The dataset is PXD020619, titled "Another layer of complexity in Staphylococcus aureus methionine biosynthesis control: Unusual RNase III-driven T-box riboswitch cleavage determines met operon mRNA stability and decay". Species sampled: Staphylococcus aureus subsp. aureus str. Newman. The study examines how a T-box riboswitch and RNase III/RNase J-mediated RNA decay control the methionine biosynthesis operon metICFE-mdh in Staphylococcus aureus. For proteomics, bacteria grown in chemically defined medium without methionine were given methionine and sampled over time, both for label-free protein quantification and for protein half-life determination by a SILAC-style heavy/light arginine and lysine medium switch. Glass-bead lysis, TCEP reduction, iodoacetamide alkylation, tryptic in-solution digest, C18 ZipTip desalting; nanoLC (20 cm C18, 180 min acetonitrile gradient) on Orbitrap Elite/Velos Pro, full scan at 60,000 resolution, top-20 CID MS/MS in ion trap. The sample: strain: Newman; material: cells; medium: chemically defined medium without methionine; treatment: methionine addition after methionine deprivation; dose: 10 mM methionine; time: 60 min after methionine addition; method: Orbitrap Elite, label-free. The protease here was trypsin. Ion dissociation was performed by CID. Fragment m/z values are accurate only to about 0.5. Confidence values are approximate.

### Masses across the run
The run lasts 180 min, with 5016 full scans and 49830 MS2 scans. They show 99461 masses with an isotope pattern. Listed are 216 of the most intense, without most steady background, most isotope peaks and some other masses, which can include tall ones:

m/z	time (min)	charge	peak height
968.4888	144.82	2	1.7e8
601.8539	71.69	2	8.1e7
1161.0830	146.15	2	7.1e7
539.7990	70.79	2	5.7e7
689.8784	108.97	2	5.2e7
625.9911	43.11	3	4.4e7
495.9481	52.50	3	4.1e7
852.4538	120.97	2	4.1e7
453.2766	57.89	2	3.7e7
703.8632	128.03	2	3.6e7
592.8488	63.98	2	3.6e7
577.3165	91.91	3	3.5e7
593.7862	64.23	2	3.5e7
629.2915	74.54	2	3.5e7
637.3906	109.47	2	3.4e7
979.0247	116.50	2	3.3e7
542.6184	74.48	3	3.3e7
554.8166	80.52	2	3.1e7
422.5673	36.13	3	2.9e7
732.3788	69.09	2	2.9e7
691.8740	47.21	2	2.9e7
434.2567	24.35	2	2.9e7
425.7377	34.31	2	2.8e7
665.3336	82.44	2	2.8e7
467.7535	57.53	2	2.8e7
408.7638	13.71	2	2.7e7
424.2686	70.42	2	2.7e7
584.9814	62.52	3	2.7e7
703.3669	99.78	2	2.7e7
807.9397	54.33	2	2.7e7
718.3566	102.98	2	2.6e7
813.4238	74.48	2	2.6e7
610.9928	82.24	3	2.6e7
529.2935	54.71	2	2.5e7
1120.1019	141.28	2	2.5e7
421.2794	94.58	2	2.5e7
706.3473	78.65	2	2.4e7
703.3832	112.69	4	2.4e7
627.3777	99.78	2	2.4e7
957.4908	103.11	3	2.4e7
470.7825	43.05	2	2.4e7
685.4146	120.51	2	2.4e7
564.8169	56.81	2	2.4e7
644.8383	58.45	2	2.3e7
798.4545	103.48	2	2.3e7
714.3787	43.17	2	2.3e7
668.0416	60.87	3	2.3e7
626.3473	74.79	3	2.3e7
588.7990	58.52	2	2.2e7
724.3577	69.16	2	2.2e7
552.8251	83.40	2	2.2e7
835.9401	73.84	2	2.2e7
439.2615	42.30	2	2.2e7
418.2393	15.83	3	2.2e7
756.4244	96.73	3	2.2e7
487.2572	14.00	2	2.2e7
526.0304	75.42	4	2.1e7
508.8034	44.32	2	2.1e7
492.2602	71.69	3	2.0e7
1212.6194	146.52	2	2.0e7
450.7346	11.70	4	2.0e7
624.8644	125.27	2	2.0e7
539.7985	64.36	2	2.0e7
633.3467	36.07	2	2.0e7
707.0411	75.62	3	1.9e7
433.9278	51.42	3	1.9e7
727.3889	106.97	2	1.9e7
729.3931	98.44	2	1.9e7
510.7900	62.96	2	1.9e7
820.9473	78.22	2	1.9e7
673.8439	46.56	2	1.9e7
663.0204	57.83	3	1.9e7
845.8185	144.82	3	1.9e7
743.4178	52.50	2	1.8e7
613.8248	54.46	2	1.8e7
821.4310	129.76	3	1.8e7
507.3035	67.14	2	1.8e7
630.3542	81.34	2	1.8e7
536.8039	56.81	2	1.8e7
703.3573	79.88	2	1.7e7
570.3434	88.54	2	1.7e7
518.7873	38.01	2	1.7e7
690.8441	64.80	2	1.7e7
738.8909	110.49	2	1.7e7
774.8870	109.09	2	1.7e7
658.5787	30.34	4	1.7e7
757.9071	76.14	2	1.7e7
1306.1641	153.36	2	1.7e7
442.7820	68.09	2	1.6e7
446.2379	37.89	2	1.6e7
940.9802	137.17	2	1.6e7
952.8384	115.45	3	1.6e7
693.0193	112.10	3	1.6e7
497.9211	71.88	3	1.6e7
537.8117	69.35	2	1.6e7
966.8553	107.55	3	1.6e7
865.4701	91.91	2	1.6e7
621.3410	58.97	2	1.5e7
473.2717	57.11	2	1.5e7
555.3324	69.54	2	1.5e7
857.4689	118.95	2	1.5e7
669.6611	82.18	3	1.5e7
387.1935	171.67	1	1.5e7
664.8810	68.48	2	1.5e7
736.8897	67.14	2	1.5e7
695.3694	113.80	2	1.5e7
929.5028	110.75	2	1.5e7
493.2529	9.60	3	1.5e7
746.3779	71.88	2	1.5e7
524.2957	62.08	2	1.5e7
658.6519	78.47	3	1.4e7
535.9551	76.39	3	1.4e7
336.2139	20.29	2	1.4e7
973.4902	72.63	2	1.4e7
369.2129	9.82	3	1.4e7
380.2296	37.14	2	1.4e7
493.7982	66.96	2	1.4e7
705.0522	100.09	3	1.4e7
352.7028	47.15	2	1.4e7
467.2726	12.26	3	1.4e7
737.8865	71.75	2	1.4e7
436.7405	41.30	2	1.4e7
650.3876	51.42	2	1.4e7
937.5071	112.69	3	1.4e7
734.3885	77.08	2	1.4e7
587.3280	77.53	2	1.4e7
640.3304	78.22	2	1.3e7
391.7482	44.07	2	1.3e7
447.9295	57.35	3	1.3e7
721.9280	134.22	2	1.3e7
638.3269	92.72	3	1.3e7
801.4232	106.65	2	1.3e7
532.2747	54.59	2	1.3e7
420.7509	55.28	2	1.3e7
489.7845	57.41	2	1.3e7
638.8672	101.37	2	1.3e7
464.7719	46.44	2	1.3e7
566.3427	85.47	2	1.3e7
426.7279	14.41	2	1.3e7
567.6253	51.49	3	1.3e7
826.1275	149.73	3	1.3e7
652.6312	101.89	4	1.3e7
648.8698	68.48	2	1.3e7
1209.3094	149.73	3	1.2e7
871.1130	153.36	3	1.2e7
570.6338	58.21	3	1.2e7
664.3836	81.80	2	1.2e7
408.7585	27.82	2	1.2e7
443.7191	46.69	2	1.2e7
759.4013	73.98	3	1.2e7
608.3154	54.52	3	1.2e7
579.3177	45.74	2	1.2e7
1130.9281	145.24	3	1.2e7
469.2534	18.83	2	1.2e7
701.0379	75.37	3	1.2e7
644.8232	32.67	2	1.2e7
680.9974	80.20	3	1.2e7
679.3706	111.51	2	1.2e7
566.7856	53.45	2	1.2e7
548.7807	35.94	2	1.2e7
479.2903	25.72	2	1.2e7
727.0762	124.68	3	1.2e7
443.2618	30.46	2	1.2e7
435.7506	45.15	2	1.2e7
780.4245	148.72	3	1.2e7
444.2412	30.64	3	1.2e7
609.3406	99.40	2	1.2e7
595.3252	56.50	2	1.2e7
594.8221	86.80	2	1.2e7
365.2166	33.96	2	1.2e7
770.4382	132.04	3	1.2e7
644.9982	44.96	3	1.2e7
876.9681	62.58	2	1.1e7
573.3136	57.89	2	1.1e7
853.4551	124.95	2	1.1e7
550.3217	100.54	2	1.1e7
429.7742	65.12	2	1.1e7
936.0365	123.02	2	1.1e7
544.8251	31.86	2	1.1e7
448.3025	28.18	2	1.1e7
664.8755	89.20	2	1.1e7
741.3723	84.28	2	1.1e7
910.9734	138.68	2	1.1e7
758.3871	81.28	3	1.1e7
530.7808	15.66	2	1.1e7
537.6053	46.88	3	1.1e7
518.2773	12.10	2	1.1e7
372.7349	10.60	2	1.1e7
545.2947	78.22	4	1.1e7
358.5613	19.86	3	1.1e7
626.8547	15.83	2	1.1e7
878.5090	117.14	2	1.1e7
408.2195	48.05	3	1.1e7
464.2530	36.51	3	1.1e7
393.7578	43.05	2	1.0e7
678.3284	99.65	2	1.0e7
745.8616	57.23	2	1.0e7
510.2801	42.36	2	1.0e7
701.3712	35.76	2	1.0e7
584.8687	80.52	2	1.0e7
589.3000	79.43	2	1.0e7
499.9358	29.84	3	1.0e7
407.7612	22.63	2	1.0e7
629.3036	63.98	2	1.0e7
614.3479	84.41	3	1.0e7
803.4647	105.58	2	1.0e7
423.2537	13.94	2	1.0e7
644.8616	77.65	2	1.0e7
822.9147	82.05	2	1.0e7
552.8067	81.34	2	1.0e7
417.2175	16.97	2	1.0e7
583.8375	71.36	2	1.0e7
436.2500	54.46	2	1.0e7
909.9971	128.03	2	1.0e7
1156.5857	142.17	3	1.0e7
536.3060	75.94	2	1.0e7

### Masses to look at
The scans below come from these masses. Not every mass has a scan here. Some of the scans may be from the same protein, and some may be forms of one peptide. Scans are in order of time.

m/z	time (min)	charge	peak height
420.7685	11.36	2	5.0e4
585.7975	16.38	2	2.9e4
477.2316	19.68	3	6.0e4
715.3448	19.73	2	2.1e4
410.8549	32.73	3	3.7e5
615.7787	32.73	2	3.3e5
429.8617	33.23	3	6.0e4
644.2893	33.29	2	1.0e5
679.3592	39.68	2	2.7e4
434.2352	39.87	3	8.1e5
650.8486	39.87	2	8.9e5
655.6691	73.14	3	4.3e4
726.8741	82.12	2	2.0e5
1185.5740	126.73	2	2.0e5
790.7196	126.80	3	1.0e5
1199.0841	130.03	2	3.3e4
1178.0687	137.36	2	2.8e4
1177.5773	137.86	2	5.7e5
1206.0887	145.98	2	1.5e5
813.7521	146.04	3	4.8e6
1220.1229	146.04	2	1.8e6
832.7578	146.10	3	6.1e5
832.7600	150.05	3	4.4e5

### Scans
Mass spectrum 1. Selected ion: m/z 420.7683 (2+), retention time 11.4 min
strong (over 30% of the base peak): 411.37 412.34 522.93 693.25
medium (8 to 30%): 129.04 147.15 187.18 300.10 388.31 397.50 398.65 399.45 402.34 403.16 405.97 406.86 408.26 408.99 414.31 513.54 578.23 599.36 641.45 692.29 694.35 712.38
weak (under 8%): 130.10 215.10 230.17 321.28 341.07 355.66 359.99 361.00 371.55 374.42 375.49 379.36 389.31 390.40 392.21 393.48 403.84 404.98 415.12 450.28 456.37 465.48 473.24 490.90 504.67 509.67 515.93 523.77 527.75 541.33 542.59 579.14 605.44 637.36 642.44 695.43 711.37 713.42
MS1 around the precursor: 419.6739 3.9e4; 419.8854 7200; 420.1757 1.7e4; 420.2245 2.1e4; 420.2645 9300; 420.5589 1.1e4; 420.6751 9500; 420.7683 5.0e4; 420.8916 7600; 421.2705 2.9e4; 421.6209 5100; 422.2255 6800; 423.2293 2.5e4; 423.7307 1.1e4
Proposed peptide: QAVKLPGK (prob. 65%)
From: Serine protease HtrA-like (SAV1023, Q99V70), if the peptide is right
Peak assignments: 129.04 is y1-H2O, 147.15 is y1, 187.18 is y2-NH3, 321.28 is y6^2, 411.37 is parent-H2O^2, 414.31 is y4, 415.12 is y4+i, 637.36 is b6, 641.45 is y6, 642.44 is y6+i, 712.38 is y7, 713.42 is y7+i

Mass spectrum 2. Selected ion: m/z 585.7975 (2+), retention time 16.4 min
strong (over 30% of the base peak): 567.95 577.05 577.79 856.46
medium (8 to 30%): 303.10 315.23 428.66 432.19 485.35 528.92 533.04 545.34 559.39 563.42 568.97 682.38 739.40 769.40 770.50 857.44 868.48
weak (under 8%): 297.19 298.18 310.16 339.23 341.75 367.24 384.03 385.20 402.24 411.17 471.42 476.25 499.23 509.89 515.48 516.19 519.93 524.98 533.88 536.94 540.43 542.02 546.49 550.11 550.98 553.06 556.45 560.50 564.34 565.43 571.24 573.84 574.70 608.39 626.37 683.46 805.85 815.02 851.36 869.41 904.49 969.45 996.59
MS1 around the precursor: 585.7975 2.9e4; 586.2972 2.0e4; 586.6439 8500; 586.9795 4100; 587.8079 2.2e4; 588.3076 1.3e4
Proposed peptide: NSLSSHLEQR (prob. 99%)
From: Serine protease HtrA-like (SAV1023, Q99V70)
Peak assignments: 297.19 is b3-H2O, 303.10 is y2, 315.23 is b3, 341.75 is y5^2, 402.24 is b4, 428.66 is y7^2, 432.19 is y3, 485.35 is y8^2, 528.92 is y9^2, 545.34 is y4, 546.49 is y4+i, 577.05 is parent-H2O^2, 608.39 is b6-H2O, 626.37 is b6, 682.38 is y5, 683.46 is y5+i, 739.40 is b7, 769.40 is y6, 770.50 is y6+i, 851.36 is b8-NH3, 856.46 is y7, 857.44 is y7+i, 868.48 is b8, 869.41 is b8+i, 969.45 is y8, 996.59 is b9

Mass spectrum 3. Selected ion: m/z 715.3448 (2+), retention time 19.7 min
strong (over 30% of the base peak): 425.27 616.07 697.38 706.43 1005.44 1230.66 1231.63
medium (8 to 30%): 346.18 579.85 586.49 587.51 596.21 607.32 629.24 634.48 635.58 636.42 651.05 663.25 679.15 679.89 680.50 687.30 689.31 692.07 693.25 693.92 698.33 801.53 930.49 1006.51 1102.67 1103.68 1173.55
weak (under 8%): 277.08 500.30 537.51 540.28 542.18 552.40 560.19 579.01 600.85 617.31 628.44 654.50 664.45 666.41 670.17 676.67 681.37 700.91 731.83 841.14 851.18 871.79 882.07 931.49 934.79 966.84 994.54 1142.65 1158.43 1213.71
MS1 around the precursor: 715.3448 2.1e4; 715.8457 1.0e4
Proposed peptide: AKGAGDENFDHLR (prob. 99%)
From: Probable transcriptional regulatory protein NWMN_0638 (NWMN_0638, A6QEX8)
Peak assignments: 425.27 is y3, 500.30 is b6, 540.28 is y4, 616.07 is y11^2, 629.24 is b7, 679.89 is y12^2, 687.30 is y5, 706.43 is parent-H2O^2, 801.53 is y6, 930.49 is y7, 931.49 is y7+i, 1005.44 is b10, 1006.51 is b10+i, 1102.67 is y9, 1103.68 is y9+i, 1142.65 is b11, 1173.55 is y10, 1213.71 is y11-NH3, 1230.66 is y11, 1231.63 is y11+i

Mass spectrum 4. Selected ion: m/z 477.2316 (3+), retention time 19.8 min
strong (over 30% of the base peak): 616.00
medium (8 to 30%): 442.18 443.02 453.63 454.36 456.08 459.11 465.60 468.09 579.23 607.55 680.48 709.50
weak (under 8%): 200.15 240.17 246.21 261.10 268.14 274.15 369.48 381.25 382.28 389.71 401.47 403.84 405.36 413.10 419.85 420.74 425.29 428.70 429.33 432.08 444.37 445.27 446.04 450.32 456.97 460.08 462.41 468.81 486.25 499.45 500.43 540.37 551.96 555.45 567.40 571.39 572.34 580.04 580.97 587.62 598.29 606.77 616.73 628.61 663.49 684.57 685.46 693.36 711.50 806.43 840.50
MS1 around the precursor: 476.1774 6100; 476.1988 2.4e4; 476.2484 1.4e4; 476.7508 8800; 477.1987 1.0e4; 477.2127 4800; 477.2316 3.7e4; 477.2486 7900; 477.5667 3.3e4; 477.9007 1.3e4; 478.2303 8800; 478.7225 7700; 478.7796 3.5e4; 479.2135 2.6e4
Same neutral mass as scan 3, at another charge and at about the same time. Shared peaks include scan 3's y3, y4 and y11^2.
Proposed peptide: AKGAGDENFDHLR (prob. 99%)
From: Probable transcriptional regulatory protein NWMN_0638 (NWMN_0638, A6QEX8)
Peak assignments: 200.15 is b2, 425.29 is y3, 453.63 is y12^3, 465.60 is y7^2, 540.37 is y4, 616.00 is y11^2

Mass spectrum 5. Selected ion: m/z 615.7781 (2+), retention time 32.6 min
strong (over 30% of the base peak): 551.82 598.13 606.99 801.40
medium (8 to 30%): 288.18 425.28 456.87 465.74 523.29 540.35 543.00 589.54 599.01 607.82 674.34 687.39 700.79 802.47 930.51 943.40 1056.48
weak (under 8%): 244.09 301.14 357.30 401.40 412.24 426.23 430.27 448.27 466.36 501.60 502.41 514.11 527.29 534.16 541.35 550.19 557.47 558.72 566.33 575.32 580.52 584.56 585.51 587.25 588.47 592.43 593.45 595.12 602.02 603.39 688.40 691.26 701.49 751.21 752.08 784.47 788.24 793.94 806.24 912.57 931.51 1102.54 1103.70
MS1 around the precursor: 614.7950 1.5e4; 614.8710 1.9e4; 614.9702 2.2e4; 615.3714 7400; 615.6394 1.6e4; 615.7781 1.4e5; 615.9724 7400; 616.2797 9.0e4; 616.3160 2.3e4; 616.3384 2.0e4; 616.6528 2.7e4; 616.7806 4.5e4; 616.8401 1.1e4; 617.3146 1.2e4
Relative to scan 4, the neutral mass is about 199.13 Da lighter. Recurring here: that scan's y3, y4 and y7^2.
Proposed peptide: GAGDENFDHLR (prob. 99%)
From: Probable transcriptional regulatory protein NWMN_0638 (NWMN_0638, A6QEX8)
Peak assignments: 288.18 is y2, 301.14 is b4, 412.24 is b5-H2O, 425.28 is y3, 426.23 is y3+i, 430.27 is b5, 456.87 is y7-H2O^2, 465.74 is y7^2, 523.29 is y4-NH3 or y8^2, 527.29 is b6-NH3, 540.35 is y4, 541.35 is y4+i, 543.00 is y9-H2O^2, 551.82 is y9^2, 606.99 is parent-H2O^2, 674.34 is b7-NH3, 687.39 is y5, 688.40 is y5+i, 691.26 is b7, 784.47 is y6-NH3, 788.24 is b8-H2O, 801.40 is y6, 802.47 is y6+i, 806.24 is b8, 930.51 is y7, 931.51 is y7+i, 943.40 is b9, 1056.48 is b10, 1102.54 is y9, 1103.70 is y9+i

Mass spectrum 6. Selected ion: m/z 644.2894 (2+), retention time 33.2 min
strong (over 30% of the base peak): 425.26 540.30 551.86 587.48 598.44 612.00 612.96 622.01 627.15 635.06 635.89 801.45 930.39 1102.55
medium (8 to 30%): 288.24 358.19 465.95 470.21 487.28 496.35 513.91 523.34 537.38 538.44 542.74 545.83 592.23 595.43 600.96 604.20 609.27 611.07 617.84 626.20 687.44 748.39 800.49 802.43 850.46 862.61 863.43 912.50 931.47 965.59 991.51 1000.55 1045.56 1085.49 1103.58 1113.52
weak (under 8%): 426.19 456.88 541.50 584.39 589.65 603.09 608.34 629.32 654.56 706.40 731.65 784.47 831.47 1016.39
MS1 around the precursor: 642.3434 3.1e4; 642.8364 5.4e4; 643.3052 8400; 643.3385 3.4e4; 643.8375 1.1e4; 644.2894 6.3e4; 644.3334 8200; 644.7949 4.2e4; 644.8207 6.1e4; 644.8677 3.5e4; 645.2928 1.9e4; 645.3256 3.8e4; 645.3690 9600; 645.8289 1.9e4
Against scan 5, this peptide measures about 57.02 Da heavier. Shared peaks include scan 5's y3, y4, y5, y6, y7, y7^2, y9 and y9^2. Moved by the same mass: scan 5's b4 to 358.19, b5 to 487.28, b7 to 748.39, b9 to 1000.55, b10 to 1113.52.
Proposed peptide: (cam)-GAGDENFDHLR (prob. 90%)
From: Probable transcriptional regulatory protein NWMN_0638 (NWMN_0638, A6QEX8)
Peak assignments: 288.24 is y2, 358.19 is b4, 425.26 is y3, 426.19 is y3+i, 456.88 is y7-H2O^2, 465.95 is y7^2, 487.28 is b5, 523.34 is y4-NH3 or y8^2, 540.30 is y4, 551.86 is y9^2, 584.39 is b6-NH3, 587.48 is y10^2, 635.06 is parent-H2O^2, 687.44 is y5, 748.39 is b7, 784.47 is y6-NH3, 801.45 is y6, 802.43 is y6+i, 912.50 is y7-H2O, 930.39 is y7, 931.47 is y7+i, 1000.55 is b9, 1045.56 is y8, 1085.49 is y9-NH3 or a10, 1102.55 is y9, 1103.58 is y9+i, 1113.52 is b10

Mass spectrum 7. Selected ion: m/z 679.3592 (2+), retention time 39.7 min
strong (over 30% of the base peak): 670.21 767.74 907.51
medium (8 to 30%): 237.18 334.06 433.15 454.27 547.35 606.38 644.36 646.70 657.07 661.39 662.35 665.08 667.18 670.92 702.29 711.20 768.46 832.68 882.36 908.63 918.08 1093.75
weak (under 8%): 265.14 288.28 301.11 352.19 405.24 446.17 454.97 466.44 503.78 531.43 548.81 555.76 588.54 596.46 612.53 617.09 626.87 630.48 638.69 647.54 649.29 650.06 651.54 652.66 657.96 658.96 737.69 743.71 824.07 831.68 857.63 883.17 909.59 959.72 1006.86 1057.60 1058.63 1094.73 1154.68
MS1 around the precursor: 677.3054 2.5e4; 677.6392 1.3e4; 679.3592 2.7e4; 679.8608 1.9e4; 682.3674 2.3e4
Proposed peptide: TYSVPNH(cam)IIEK (prob. 40%); alternatively TYSVPNHIIE(cam)K (prob. 25%); alternatively TYSVPNHIIEK(cam) (prob. 10%)
Too few site-determining ions to place the modification firmly.
From: Probable transcriptional regulatory protein NWMN_0638 (NWMN_0638, A6QEX8), if the peptide is right
Peak assignments (first sequence): 237.18 is a2, 265.14 is b2, 334.06 is b3-H2O, 352.19 is b3, 433.15 is b4-H2O, 454.27 is y7^2, 503.78 is y8^2, 547.35 is y9^2, 606.38 is b10^2, 644.36 is b6-H2O, 670.21 is parent-H2O^2, 907.51 is y7, 908.63 is y7+i, 1093.75 is y9, 1094.73 is y9+i

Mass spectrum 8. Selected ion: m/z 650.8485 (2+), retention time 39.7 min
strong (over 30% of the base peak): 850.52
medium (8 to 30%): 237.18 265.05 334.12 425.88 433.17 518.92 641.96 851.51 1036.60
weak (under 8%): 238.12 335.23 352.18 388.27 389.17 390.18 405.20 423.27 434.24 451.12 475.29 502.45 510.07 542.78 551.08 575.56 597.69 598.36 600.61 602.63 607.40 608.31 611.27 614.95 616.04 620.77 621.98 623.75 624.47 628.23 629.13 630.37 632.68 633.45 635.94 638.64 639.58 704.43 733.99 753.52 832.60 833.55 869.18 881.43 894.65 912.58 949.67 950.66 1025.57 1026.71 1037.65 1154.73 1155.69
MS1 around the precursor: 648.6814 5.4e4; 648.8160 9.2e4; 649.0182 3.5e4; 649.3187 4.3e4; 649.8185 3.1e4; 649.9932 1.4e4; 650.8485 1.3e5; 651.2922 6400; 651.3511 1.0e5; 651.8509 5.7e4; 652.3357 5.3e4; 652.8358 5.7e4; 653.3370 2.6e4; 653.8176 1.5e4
Proposed peptide: TYSVPNHIIEK (prob. 99%)
From: Probable transcriptional regulatory protein NWMN_0638 (NWMN_0638, A6QEX8)
Peak assignments: 237.18 is a2, 265.05 is b2, 334.12 is b3-H2O, 352.18 is b3, 389.17 is y3, 390.18 is y3+i, 423.27 is a4, 425.88 is y7^2, 433.17 is b4-H2O, 434.24 is b4-H2O+i, 475.29 is y8^2, 518.92 is y9^2, 600.61 is y10^2, 641.96 is parent-H2O^2, 753.52 is y6, 832.60 is y7-H2O, 833.55 is y7-NH3, 850.52 is y7, 851.51 is y7+i, 912.58 is b8, 949.67 is y8, 950.66 is y8+i, 1025.57 is b9, 1026.71 is b9+i, 1036.60 is y9, 1037.65 is y9+i, 1154.73 is b10, 1155.69 is b10+i

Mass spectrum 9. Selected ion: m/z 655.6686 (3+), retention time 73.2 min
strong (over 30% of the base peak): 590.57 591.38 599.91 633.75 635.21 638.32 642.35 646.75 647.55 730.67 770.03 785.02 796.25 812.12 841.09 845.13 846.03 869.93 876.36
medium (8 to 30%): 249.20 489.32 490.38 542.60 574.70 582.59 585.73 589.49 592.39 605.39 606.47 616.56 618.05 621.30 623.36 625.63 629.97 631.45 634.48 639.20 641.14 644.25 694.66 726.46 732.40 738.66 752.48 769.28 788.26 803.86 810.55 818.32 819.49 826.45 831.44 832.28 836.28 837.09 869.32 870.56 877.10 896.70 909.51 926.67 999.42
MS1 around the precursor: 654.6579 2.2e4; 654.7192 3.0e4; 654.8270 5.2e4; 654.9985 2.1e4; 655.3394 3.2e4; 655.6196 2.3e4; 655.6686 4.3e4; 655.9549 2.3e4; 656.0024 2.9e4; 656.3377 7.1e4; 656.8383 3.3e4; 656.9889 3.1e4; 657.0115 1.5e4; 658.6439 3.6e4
Proposed peptide: no confident match

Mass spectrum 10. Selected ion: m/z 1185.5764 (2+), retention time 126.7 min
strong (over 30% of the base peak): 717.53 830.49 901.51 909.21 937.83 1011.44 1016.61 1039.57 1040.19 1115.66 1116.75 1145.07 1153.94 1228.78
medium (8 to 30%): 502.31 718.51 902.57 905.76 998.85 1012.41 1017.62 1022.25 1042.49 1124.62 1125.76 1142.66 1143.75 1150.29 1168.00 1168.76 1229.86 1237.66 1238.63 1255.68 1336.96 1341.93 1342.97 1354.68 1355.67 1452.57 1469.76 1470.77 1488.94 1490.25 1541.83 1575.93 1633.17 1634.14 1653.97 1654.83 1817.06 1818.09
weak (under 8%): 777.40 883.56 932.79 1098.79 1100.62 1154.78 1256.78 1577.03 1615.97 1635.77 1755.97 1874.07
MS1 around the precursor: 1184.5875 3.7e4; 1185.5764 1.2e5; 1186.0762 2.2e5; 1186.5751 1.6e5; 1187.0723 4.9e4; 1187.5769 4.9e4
Proposed peptide: YEGFGPSGSM(ox)LIVDALTNNVNR (prob. 99%)
From: Probable transcriptional regulatory protein NWMN_0638 (NWMN_0638, A6QEX8)
Peak assignments: 502.31 is y4, 717.53 is y6, 718.51 is y6+i, 777.40 is b8-H2O, 830.49 is y7, 883.56 is y8-H2O, 901.51 is y8, 902.57 is y8+i, 909.21 is y17^2, 937.83 is y18^2, 1011.44 is b10-H2O or y19^2, 1016.61 is y9, 1017.62 is y9+i, 1039.57 is y20^2, 1098.79 is y10-NH3, 1115.66 is y10, 1116.75 is y10+i, 1124.62 is b11-H2O, 1142.66 is b11, 1228.78 is y11, 1229.86 is y11+i, 1237.66 is b12-H2O, 1238.63 is b12-H2O+i, 1255.68 is b12, 1256.78 is b12+i, 1341.93 is y12, 1342.97 is y12+i, 1354.68 is b13, 1469.76 is b14, 1470.77 is b14+i, 1488.94 is y13, 1575.93 is y14, 1577.03 is y14+i, 1615.97 is y15-NH3, 1633.17 is y15, 1634.14 is y15+i, 1635.77 is b16-H2O, 1653.97 is b16, 1654.83 is b16+i, 1817.06 is y17, 1874.07 is y18

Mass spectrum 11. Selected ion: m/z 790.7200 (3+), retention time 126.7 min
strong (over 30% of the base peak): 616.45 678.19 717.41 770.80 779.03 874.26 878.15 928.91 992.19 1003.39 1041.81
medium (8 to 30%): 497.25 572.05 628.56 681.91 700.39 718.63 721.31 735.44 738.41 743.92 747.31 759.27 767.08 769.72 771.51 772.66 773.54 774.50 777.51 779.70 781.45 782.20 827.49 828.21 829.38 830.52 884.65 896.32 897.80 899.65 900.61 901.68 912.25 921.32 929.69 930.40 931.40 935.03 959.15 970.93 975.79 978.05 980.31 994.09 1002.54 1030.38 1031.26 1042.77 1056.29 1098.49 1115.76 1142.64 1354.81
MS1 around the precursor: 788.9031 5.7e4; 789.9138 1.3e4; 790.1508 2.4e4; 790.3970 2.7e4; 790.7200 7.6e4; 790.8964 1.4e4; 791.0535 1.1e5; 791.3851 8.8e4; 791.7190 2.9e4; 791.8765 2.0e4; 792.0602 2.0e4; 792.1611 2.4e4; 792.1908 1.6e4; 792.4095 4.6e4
The same neutral mass as scan 10, in a different charge state and at about the same time. Recurring here: scan 10's b11, b13, y6, y7 and y10.
Proposed peptide: YEGFGPSGSM(ox)LIVDALTNNVNR (prob. 90%)
From: Probable transcriptional regulatory protein NWMN_0638 (NWMN_0638, A6QEX8)
Peak assignments: 497.25 is b4, 572.05 is b11^2, 616.45 is y5, 628.56 is b12^2, 678.19 is b13^2, 700.39 is y6-NH3, 717.41 is y6, 735.44 is b14^2, 738.41 is b7, 770.80 is b15^2, 827.49 is b16^2, 830.52 is y7, 878.15 is b17^2, 935.03 is b18^2, 992.19 is b19^2, 1041.81 is b20^2, 1115.76 is y10, 1142.64 is b11, 1354.81 is b13

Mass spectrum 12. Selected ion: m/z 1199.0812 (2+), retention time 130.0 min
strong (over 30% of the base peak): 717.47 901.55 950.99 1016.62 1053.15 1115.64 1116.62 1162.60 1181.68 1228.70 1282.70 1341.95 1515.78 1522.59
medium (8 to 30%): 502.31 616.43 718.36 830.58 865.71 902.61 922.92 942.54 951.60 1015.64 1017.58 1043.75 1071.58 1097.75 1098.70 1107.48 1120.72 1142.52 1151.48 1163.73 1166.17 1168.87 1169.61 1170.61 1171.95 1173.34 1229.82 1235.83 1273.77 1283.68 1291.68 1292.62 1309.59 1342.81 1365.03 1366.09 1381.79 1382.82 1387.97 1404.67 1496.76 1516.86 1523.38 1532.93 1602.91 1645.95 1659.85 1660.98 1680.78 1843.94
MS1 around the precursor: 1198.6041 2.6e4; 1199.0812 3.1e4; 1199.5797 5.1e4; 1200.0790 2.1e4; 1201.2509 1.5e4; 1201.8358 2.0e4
Proposed peptide: YEGFGPNGSM(ox)LIVDALTNNVNR (prob. 99%)
From: a variant or close relative of Probable transcriptional regulatory protein NWMN_0638 (NWMN_0638, A6QEX8)
Peak assignments: 502.31 is y4, 616.43 is y5, 717.47 is y6, 718.36 is y6+i, 830.58 is y7, 901.55 is y8, 902.61 is y8+i, 950.99 is y18^2, 1016.62 is y9, 1017.58 is y9+i, 1053.15 is y20^2, 1097.75 is y10-H2O, 1098.70 is y10-NH3, 1115.64 is y10, 1116.62 is y10+i, 1151.48 is b11-H2O, 1169.61 is b11, 1170.61 is b11+i, 1228.70 is y11, 1229.82 is y11+i, 1282.70 is b12, 1283.68 is b12+i, 1341.95 is y12, 1342.81 is y12+i, 1381.79 is b13, 1382.82 is b13+i, 1496.76 is b14, 1680.78 is b16, 1843.94 is y17

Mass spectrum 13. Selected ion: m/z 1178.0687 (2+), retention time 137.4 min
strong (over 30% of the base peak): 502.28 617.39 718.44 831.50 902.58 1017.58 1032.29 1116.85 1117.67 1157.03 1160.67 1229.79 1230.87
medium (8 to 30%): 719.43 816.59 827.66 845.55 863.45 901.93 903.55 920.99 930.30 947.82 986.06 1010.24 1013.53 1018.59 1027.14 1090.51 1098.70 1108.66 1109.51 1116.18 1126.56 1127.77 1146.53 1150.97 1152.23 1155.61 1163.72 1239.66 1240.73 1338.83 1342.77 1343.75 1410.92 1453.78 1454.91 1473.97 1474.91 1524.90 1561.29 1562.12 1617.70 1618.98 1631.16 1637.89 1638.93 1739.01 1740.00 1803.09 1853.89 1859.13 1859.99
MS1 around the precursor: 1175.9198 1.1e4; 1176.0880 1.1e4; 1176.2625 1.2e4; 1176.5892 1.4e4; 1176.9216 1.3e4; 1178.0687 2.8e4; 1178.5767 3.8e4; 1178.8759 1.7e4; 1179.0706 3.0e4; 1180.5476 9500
Against scan 10, the neutral mass is about 15.02 Da lighter. Recurring here: scan 10's y4. Shifted by that mass, divided by the ion's charge: scan 10's y13 to 1473.97, y18 to 1859.13, y18^2 to 930.30, y20^2 to 1032.29.
Proposed peptide: YEGFGPSGSMLIVDALTN(deam)NVNR (prob. 80%); alternatively YEGFGPSGSMLIVDALTNNVN(deam)R (prob. 10%); alternatively YEGFGPSGSMLIVDALTNN(deam)VNR (prob. 10%)
Too few site-determining ions to place the modification firmly.
From: Probable transcriptional regulatory protein NWMN_0638 (NWMN_0638, A6QEX8)
Peak assignments (first sequence): 502.28 is y4, 617.39 is y5, 718.44 is y6, 719.43 is y6+i, 831.50 is y7, 902.58 is y8, 903.55 is y8+i, 930.30 is y18^2, 1013.53 is b10, 1017.58 is y9, 1018.59 is y9+i, 1032.29 is y20^2, 1108.66 is b11-H2O, 1109.51 is b11-H2O+i, 1126.56 is b11, 1229.79 is y11, 1230.87 is y11+i, 1239.66 is b12, 1240.73 is b12+i, 1338.83 is b13, 1342.77 is y12, 1343.75 is y12+i, 1453.78 is b14, 1454.91 is b14+i, 1473.97 is y13, 1474.91 is y13+i, 1524.90 is b15, 1637.89 is b16, 1739.01 is b17, 1740.00 is b17+i, 1853.89 is b18, 1859.13 is y18, 1859.99 is y18+i

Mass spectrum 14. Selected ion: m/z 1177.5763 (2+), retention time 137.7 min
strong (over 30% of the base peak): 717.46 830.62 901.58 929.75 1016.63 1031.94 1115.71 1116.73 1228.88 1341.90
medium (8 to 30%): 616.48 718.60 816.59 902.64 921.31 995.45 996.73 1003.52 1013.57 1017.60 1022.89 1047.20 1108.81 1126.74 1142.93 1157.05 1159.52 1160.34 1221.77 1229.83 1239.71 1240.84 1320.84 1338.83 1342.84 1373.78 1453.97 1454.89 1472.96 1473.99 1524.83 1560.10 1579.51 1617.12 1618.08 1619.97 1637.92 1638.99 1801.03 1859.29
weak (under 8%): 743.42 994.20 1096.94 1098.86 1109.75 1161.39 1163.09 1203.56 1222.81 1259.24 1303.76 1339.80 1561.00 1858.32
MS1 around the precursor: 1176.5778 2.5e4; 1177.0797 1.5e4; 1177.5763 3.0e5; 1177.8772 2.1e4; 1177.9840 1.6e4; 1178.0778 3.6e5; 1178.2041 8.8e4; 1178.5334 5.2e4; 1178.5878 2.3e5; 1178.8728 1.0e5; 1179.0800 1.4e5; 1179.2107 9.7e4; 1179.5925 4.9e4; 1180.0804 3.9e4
Relative to scan 11, the neutral mass is about 16.00 Da lighter. Shared peaks include that scan's y5, y6, y7 and y10. Moved by the same mass: scan 11's b11 to 1126.74, b13 to 1338.83.
Proposed peptide: YEGFGPSGSMLIVDALTNNVNR (prob. 99%)
From: Probable transcriptional regulatory protein NWMN_0638 (NWMN_0638, A6QEX8)
Peak assignments: 616.48 is y5, 717.46 is y6, 718.60 is y6+i, 830.62 is y7, 901.58 is y8, 902.64 is y8+i, 929.75 is y18^2, 994.20 is y19-H2O^2, 995.45 is b10-H2O, 1013.57 is b10, 1016.63 is y9, 1017.60 is y9+i, 1031.94 is y20^2, 1115.71 is y10, 1116.73 is y10+i, 1126.74 is b11, 1221.77 is b12-H2O, 1222.81 is b12-H2O+i, 1228.88 is y11, 1229.83 is y11+i, 1239.71 is b12, 1240.84 is b12+i, 1320.84 is b13-H2O, 1338.83 is b13, 1339.80 is b13+i, 1341.90 is y12, 1342.84 is y12+i, 1472.96 is y13, 1473.99 is y13+i, 1524.83 is b15, 1560.10 is y14, 1561.00 is y14+i, 1617.12 is y15, 1618.08 is y15+i, 1619.97 is b16-H2O, 1637.92 is b16, 1638.99 is b16+i, 1801.03 is y17

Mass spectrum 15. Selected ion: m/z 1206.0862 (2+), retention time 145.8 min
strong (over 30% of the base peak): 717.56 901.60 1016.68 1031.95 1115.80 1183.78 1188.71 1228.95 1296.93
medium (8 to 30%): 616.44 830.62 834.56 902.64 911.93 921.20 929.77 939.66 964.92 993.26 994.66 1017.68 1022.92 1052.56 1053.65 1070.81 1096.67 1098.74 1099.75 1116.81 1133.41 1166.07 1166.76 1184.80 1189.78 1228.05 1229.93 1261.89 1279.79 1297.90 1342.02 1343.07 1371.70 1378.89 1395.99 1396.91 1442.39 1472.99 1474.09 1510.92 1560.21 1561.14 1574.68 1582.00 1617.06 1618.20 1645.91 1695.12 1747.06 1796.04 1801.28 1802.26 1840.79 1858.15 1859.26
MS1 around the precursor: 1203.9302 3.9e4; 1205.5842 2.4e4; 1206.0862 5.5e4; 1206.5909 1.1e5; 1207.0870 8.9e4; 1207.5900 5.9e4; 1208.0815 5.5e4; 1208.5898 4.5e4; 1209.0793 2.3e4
Compared with scan 14, the neutral mass is about 57.02 Da heavier. The peaks in common include scan 14's y11, y12, y13, y14, y15, y17, y18^2 and y20^2. Moved by the same mass: that scan's b10 to 1070.81, b11 to 1183.78, b12 to 1296.93, b13 to 1395.99, b15 to 1582.00.
Proposed peptide: (cam)-YEGFGPSGSMLIVDALTNNVNR (prob. 60%); alternatively YE(cam)GFGPSGSMLIVDALTNNVNR (prob. 5%)
Too few site-determining ions to place the modification firmly.
From: Probable transcriptional regulatory protein NWMN_0638 (NWMN_0638, A6QEX8), if the peptide is right
Peak assignments (first sequence): 616.44 is y5, 717.56 is y6, 830.62 is y7, 834.56 is b8-H2O, 901.60 is y8, 902.64 is y8+i, 929.77 is y18^2, 939.66 is b9, 1016.68 is y9, 1017.68 is y9+i, 1031.95 is y20^2, 1052.56 is b10-H2O, 1053.65 is b10-H2O+i, 1070.81 is b10, 1098.74 is y10-NH3, 1099.75 is y10-NH3+i, 1115.80 is y10, 1116.81 is y10+i, 1183.78 is b11, 1184.80 is b11+i, 1228.95 is y11, 1229.93 is y11+i, 1296.93 is b12, 1297.90 is b12+i, 1342.02 is y12, 1343.07 is y12+i, 1395.99 is b13, 1396.91 is b13+i, 1472.99 is y13, 1474.09 is y13+i, 1510.92 is b14, 1560.21 is y14, 1561.14 is y14+i, 1582.00 is b15, 1617.06 is y15, 1618.20 is y15+i, 1695.12 is b16, 1796.04 is b17, 1801.28 is y17, 1802.26 is y17+i, 1858.15 is y18, 1859.26 is y18+i

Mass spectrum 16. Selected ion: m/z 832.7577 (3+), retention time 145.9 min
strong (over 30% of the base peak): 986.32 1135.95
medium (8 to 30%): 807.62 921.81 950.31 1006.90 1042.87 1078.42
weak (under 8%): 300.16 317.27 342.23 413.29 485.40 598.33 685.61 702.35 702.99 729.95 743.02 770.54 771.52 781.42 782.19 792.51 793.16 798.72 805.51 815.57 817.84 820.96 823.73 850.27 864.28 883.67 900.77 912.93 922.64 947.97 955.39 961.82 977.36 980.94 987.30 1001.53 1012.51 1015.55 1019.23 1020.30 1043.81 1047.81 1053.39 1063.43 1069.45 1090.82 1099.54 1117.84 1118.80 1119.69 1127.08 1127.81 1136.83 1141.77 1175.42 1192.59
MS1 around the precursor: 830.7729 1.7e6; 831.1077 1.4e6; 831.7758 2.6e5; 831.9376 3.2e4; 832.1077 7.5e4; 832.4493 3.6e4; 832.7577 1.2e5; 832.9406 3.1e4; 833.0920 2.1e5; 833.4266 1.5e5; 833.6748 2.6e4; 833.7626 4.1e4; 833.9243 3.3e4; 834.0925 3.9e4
Proposed peptide: LIDALEDLEDVQNVFH(cam)NVDLK (prob. 55%); alternatively LIDALEDLEDVQNVFHNVD(cam)LK (prob. 10%)
Too few site-determining ions to place the modification firmly.
From: Probable transcriptional regulatory protein NWMN_0638 (NWMN_0638, A6QEX8), if the peptide is right
Peak assignments (first sequence): 413.29 is b4, 743.02 is y12^2, 807.62 is y13^2, 864.28 is y14^2, 921.81 is y15^2, 986.32 is y16^2, 1012.51 is b9, 1042.87 is y17^2, 1078.42 is y18^2, 1135.95 is y19^2

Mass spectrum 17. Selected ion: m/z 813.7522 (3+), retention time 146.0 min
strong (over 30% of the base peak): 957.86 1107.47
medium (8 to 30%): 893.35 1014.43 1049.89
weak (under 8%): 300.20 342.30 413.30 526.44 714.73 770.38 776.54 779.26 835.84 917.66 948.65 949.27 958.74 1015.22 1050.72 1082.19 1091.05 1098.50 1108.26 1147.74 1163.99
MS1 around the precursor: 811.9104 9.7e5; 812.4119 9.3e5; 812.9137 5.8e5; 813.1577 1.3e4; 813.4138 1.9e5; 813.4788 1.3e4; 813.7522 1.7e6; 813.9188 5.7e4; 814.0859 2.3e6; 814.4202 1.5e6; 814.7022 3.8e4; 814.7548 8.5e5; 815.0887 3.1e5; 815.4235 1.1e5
Proposed peptide: LIDALEDLEDVQNVFHNVDLK (prob. 90%)
From: Probable transcriptional regulatory protein NWMN_0638 (NWMN_0638, A6QEX8)
Peak assignments: 342.30 is b3, 413.30 is b4, 714.73 is y12^2, 779.26 is y13^2, 835.84 is y14^2, 893.35 is y15^2, 948.65 is y16-H2O^2, 957.86 is y16^2, 1014.43 is y17^2, 1049.89 is y18^2, 1107.47 is y19^2, 1163.99 is y20^2

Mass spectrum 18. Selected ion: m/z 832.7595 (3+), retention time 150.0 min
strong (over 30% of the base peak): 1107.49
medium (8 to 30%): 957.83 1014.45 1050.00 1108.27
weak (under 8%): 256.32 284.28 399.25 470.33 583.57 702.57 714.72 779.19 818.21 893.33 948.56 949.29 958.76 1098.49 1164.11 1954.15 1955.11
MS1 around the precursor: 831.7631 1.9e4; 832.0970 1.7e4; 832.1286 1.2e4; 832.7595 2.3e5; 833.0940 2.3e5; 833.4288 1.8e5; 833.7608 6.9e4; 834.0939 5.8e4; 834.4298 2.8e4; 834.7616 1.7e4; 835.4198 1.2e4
Proposed peptide: (cam)-LIDALEDLEDVQNVFHNVDLK (prob. 35%)
From: Probable transcriptional regulatory protein NWMN_0638 (NWMN_0638, A6QEX8), if the peptide is right
Peak assignments: 256.32 is a2, 284.28 is b2, 399.25 is b3, 470.33 is b4, 779.19 is y13^2, 893.33 is y15^2, 957.83 is y16^2, 1014.45 is y17^2, 1050.00 is y18^2, 1107.49 is y19^2

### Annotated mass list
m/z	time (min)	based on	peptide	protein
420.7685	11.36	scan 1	QAVKLPGK (uncertain)	SAV1023, if the peptide is right
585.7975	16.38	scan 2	NSLSSHLEQR	SAV1023
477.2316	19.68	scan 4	AKGAGDENFDHLR	NWMN_0638
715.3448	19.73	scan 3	AKGAGDENFDHLR	NWMN_0638
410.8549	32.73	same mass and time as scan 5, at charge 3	GAGDENFDHLR	NWMN_0638
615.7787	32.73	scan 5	GAGDENFDHLR	NWMN_0638
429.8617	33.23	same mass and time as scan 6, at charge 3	(cam)-GAGDENFDHLR	NWMN_0638
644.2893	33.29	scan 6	(cam)-GAGDENFDHLR	NWMN_0638
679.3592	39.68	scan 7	TYSVPNH(cam)IIEK (only a guess)	NWMN_0638, if the peptide is right
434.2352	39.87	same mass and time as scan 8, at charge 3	TYSVPNHIIEK	NWMN_0638
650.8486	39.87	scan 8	TYSVPNHIIEK	NWMN_0638
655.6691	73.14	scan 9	unknown	-
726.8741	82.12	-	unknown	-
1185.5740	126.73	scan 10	YEGFGPSGSM(ox)LIVDALTNNVNR	NWMN_0638
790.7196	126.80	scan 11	YEGFGPSGSM(ox)LIVDALTNNVNR	NWMN_0638
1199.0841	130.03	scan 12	YEGFGPNGSM(ox)LIVDALTNNVNR	a variant or close relative of NWMN_0638
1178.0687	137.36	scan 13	YEGFGPSGSMLIVDALTN(deam)NVNR (site uncertain)	NWMN_0638
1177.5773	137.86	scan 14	YEGFGPSGSMLIVDALTNNVNR	NWMN_0638
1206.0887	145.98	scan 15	(cam)-YEGFGPSGSMLIVDALTNNVNR (uncertain)	NWMN_0638, if the peptide is right
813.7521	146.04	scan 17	LIDALEDLEDVQNVFHNVDLK	NWMN_0638
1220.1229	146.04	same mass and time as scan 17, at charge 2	LIDALEDLEDVQNVFHNVDLK	NWMN_0638
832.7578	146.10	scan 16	LIDALEDLEDVQNVFH(cam)NVDLK (uncertain)	NWMN_0638, if the peptide is right
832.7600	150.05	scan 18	(cam)-LIDALEDLEDVQNVFHNVDLK (only a guess)	NWMN_0638, if the peptide is right

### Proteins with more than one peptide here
- Scans 3, 4, 5, 6, 8, 10, 11, 12, 13, 14 and 17: 6 peptides of Probable transcriptional regulatory protein NWMN_0638 (NWMN_0638, A6QEX8) or of its close relatives. Scans 7, 15, 16 and 18 may belong here too.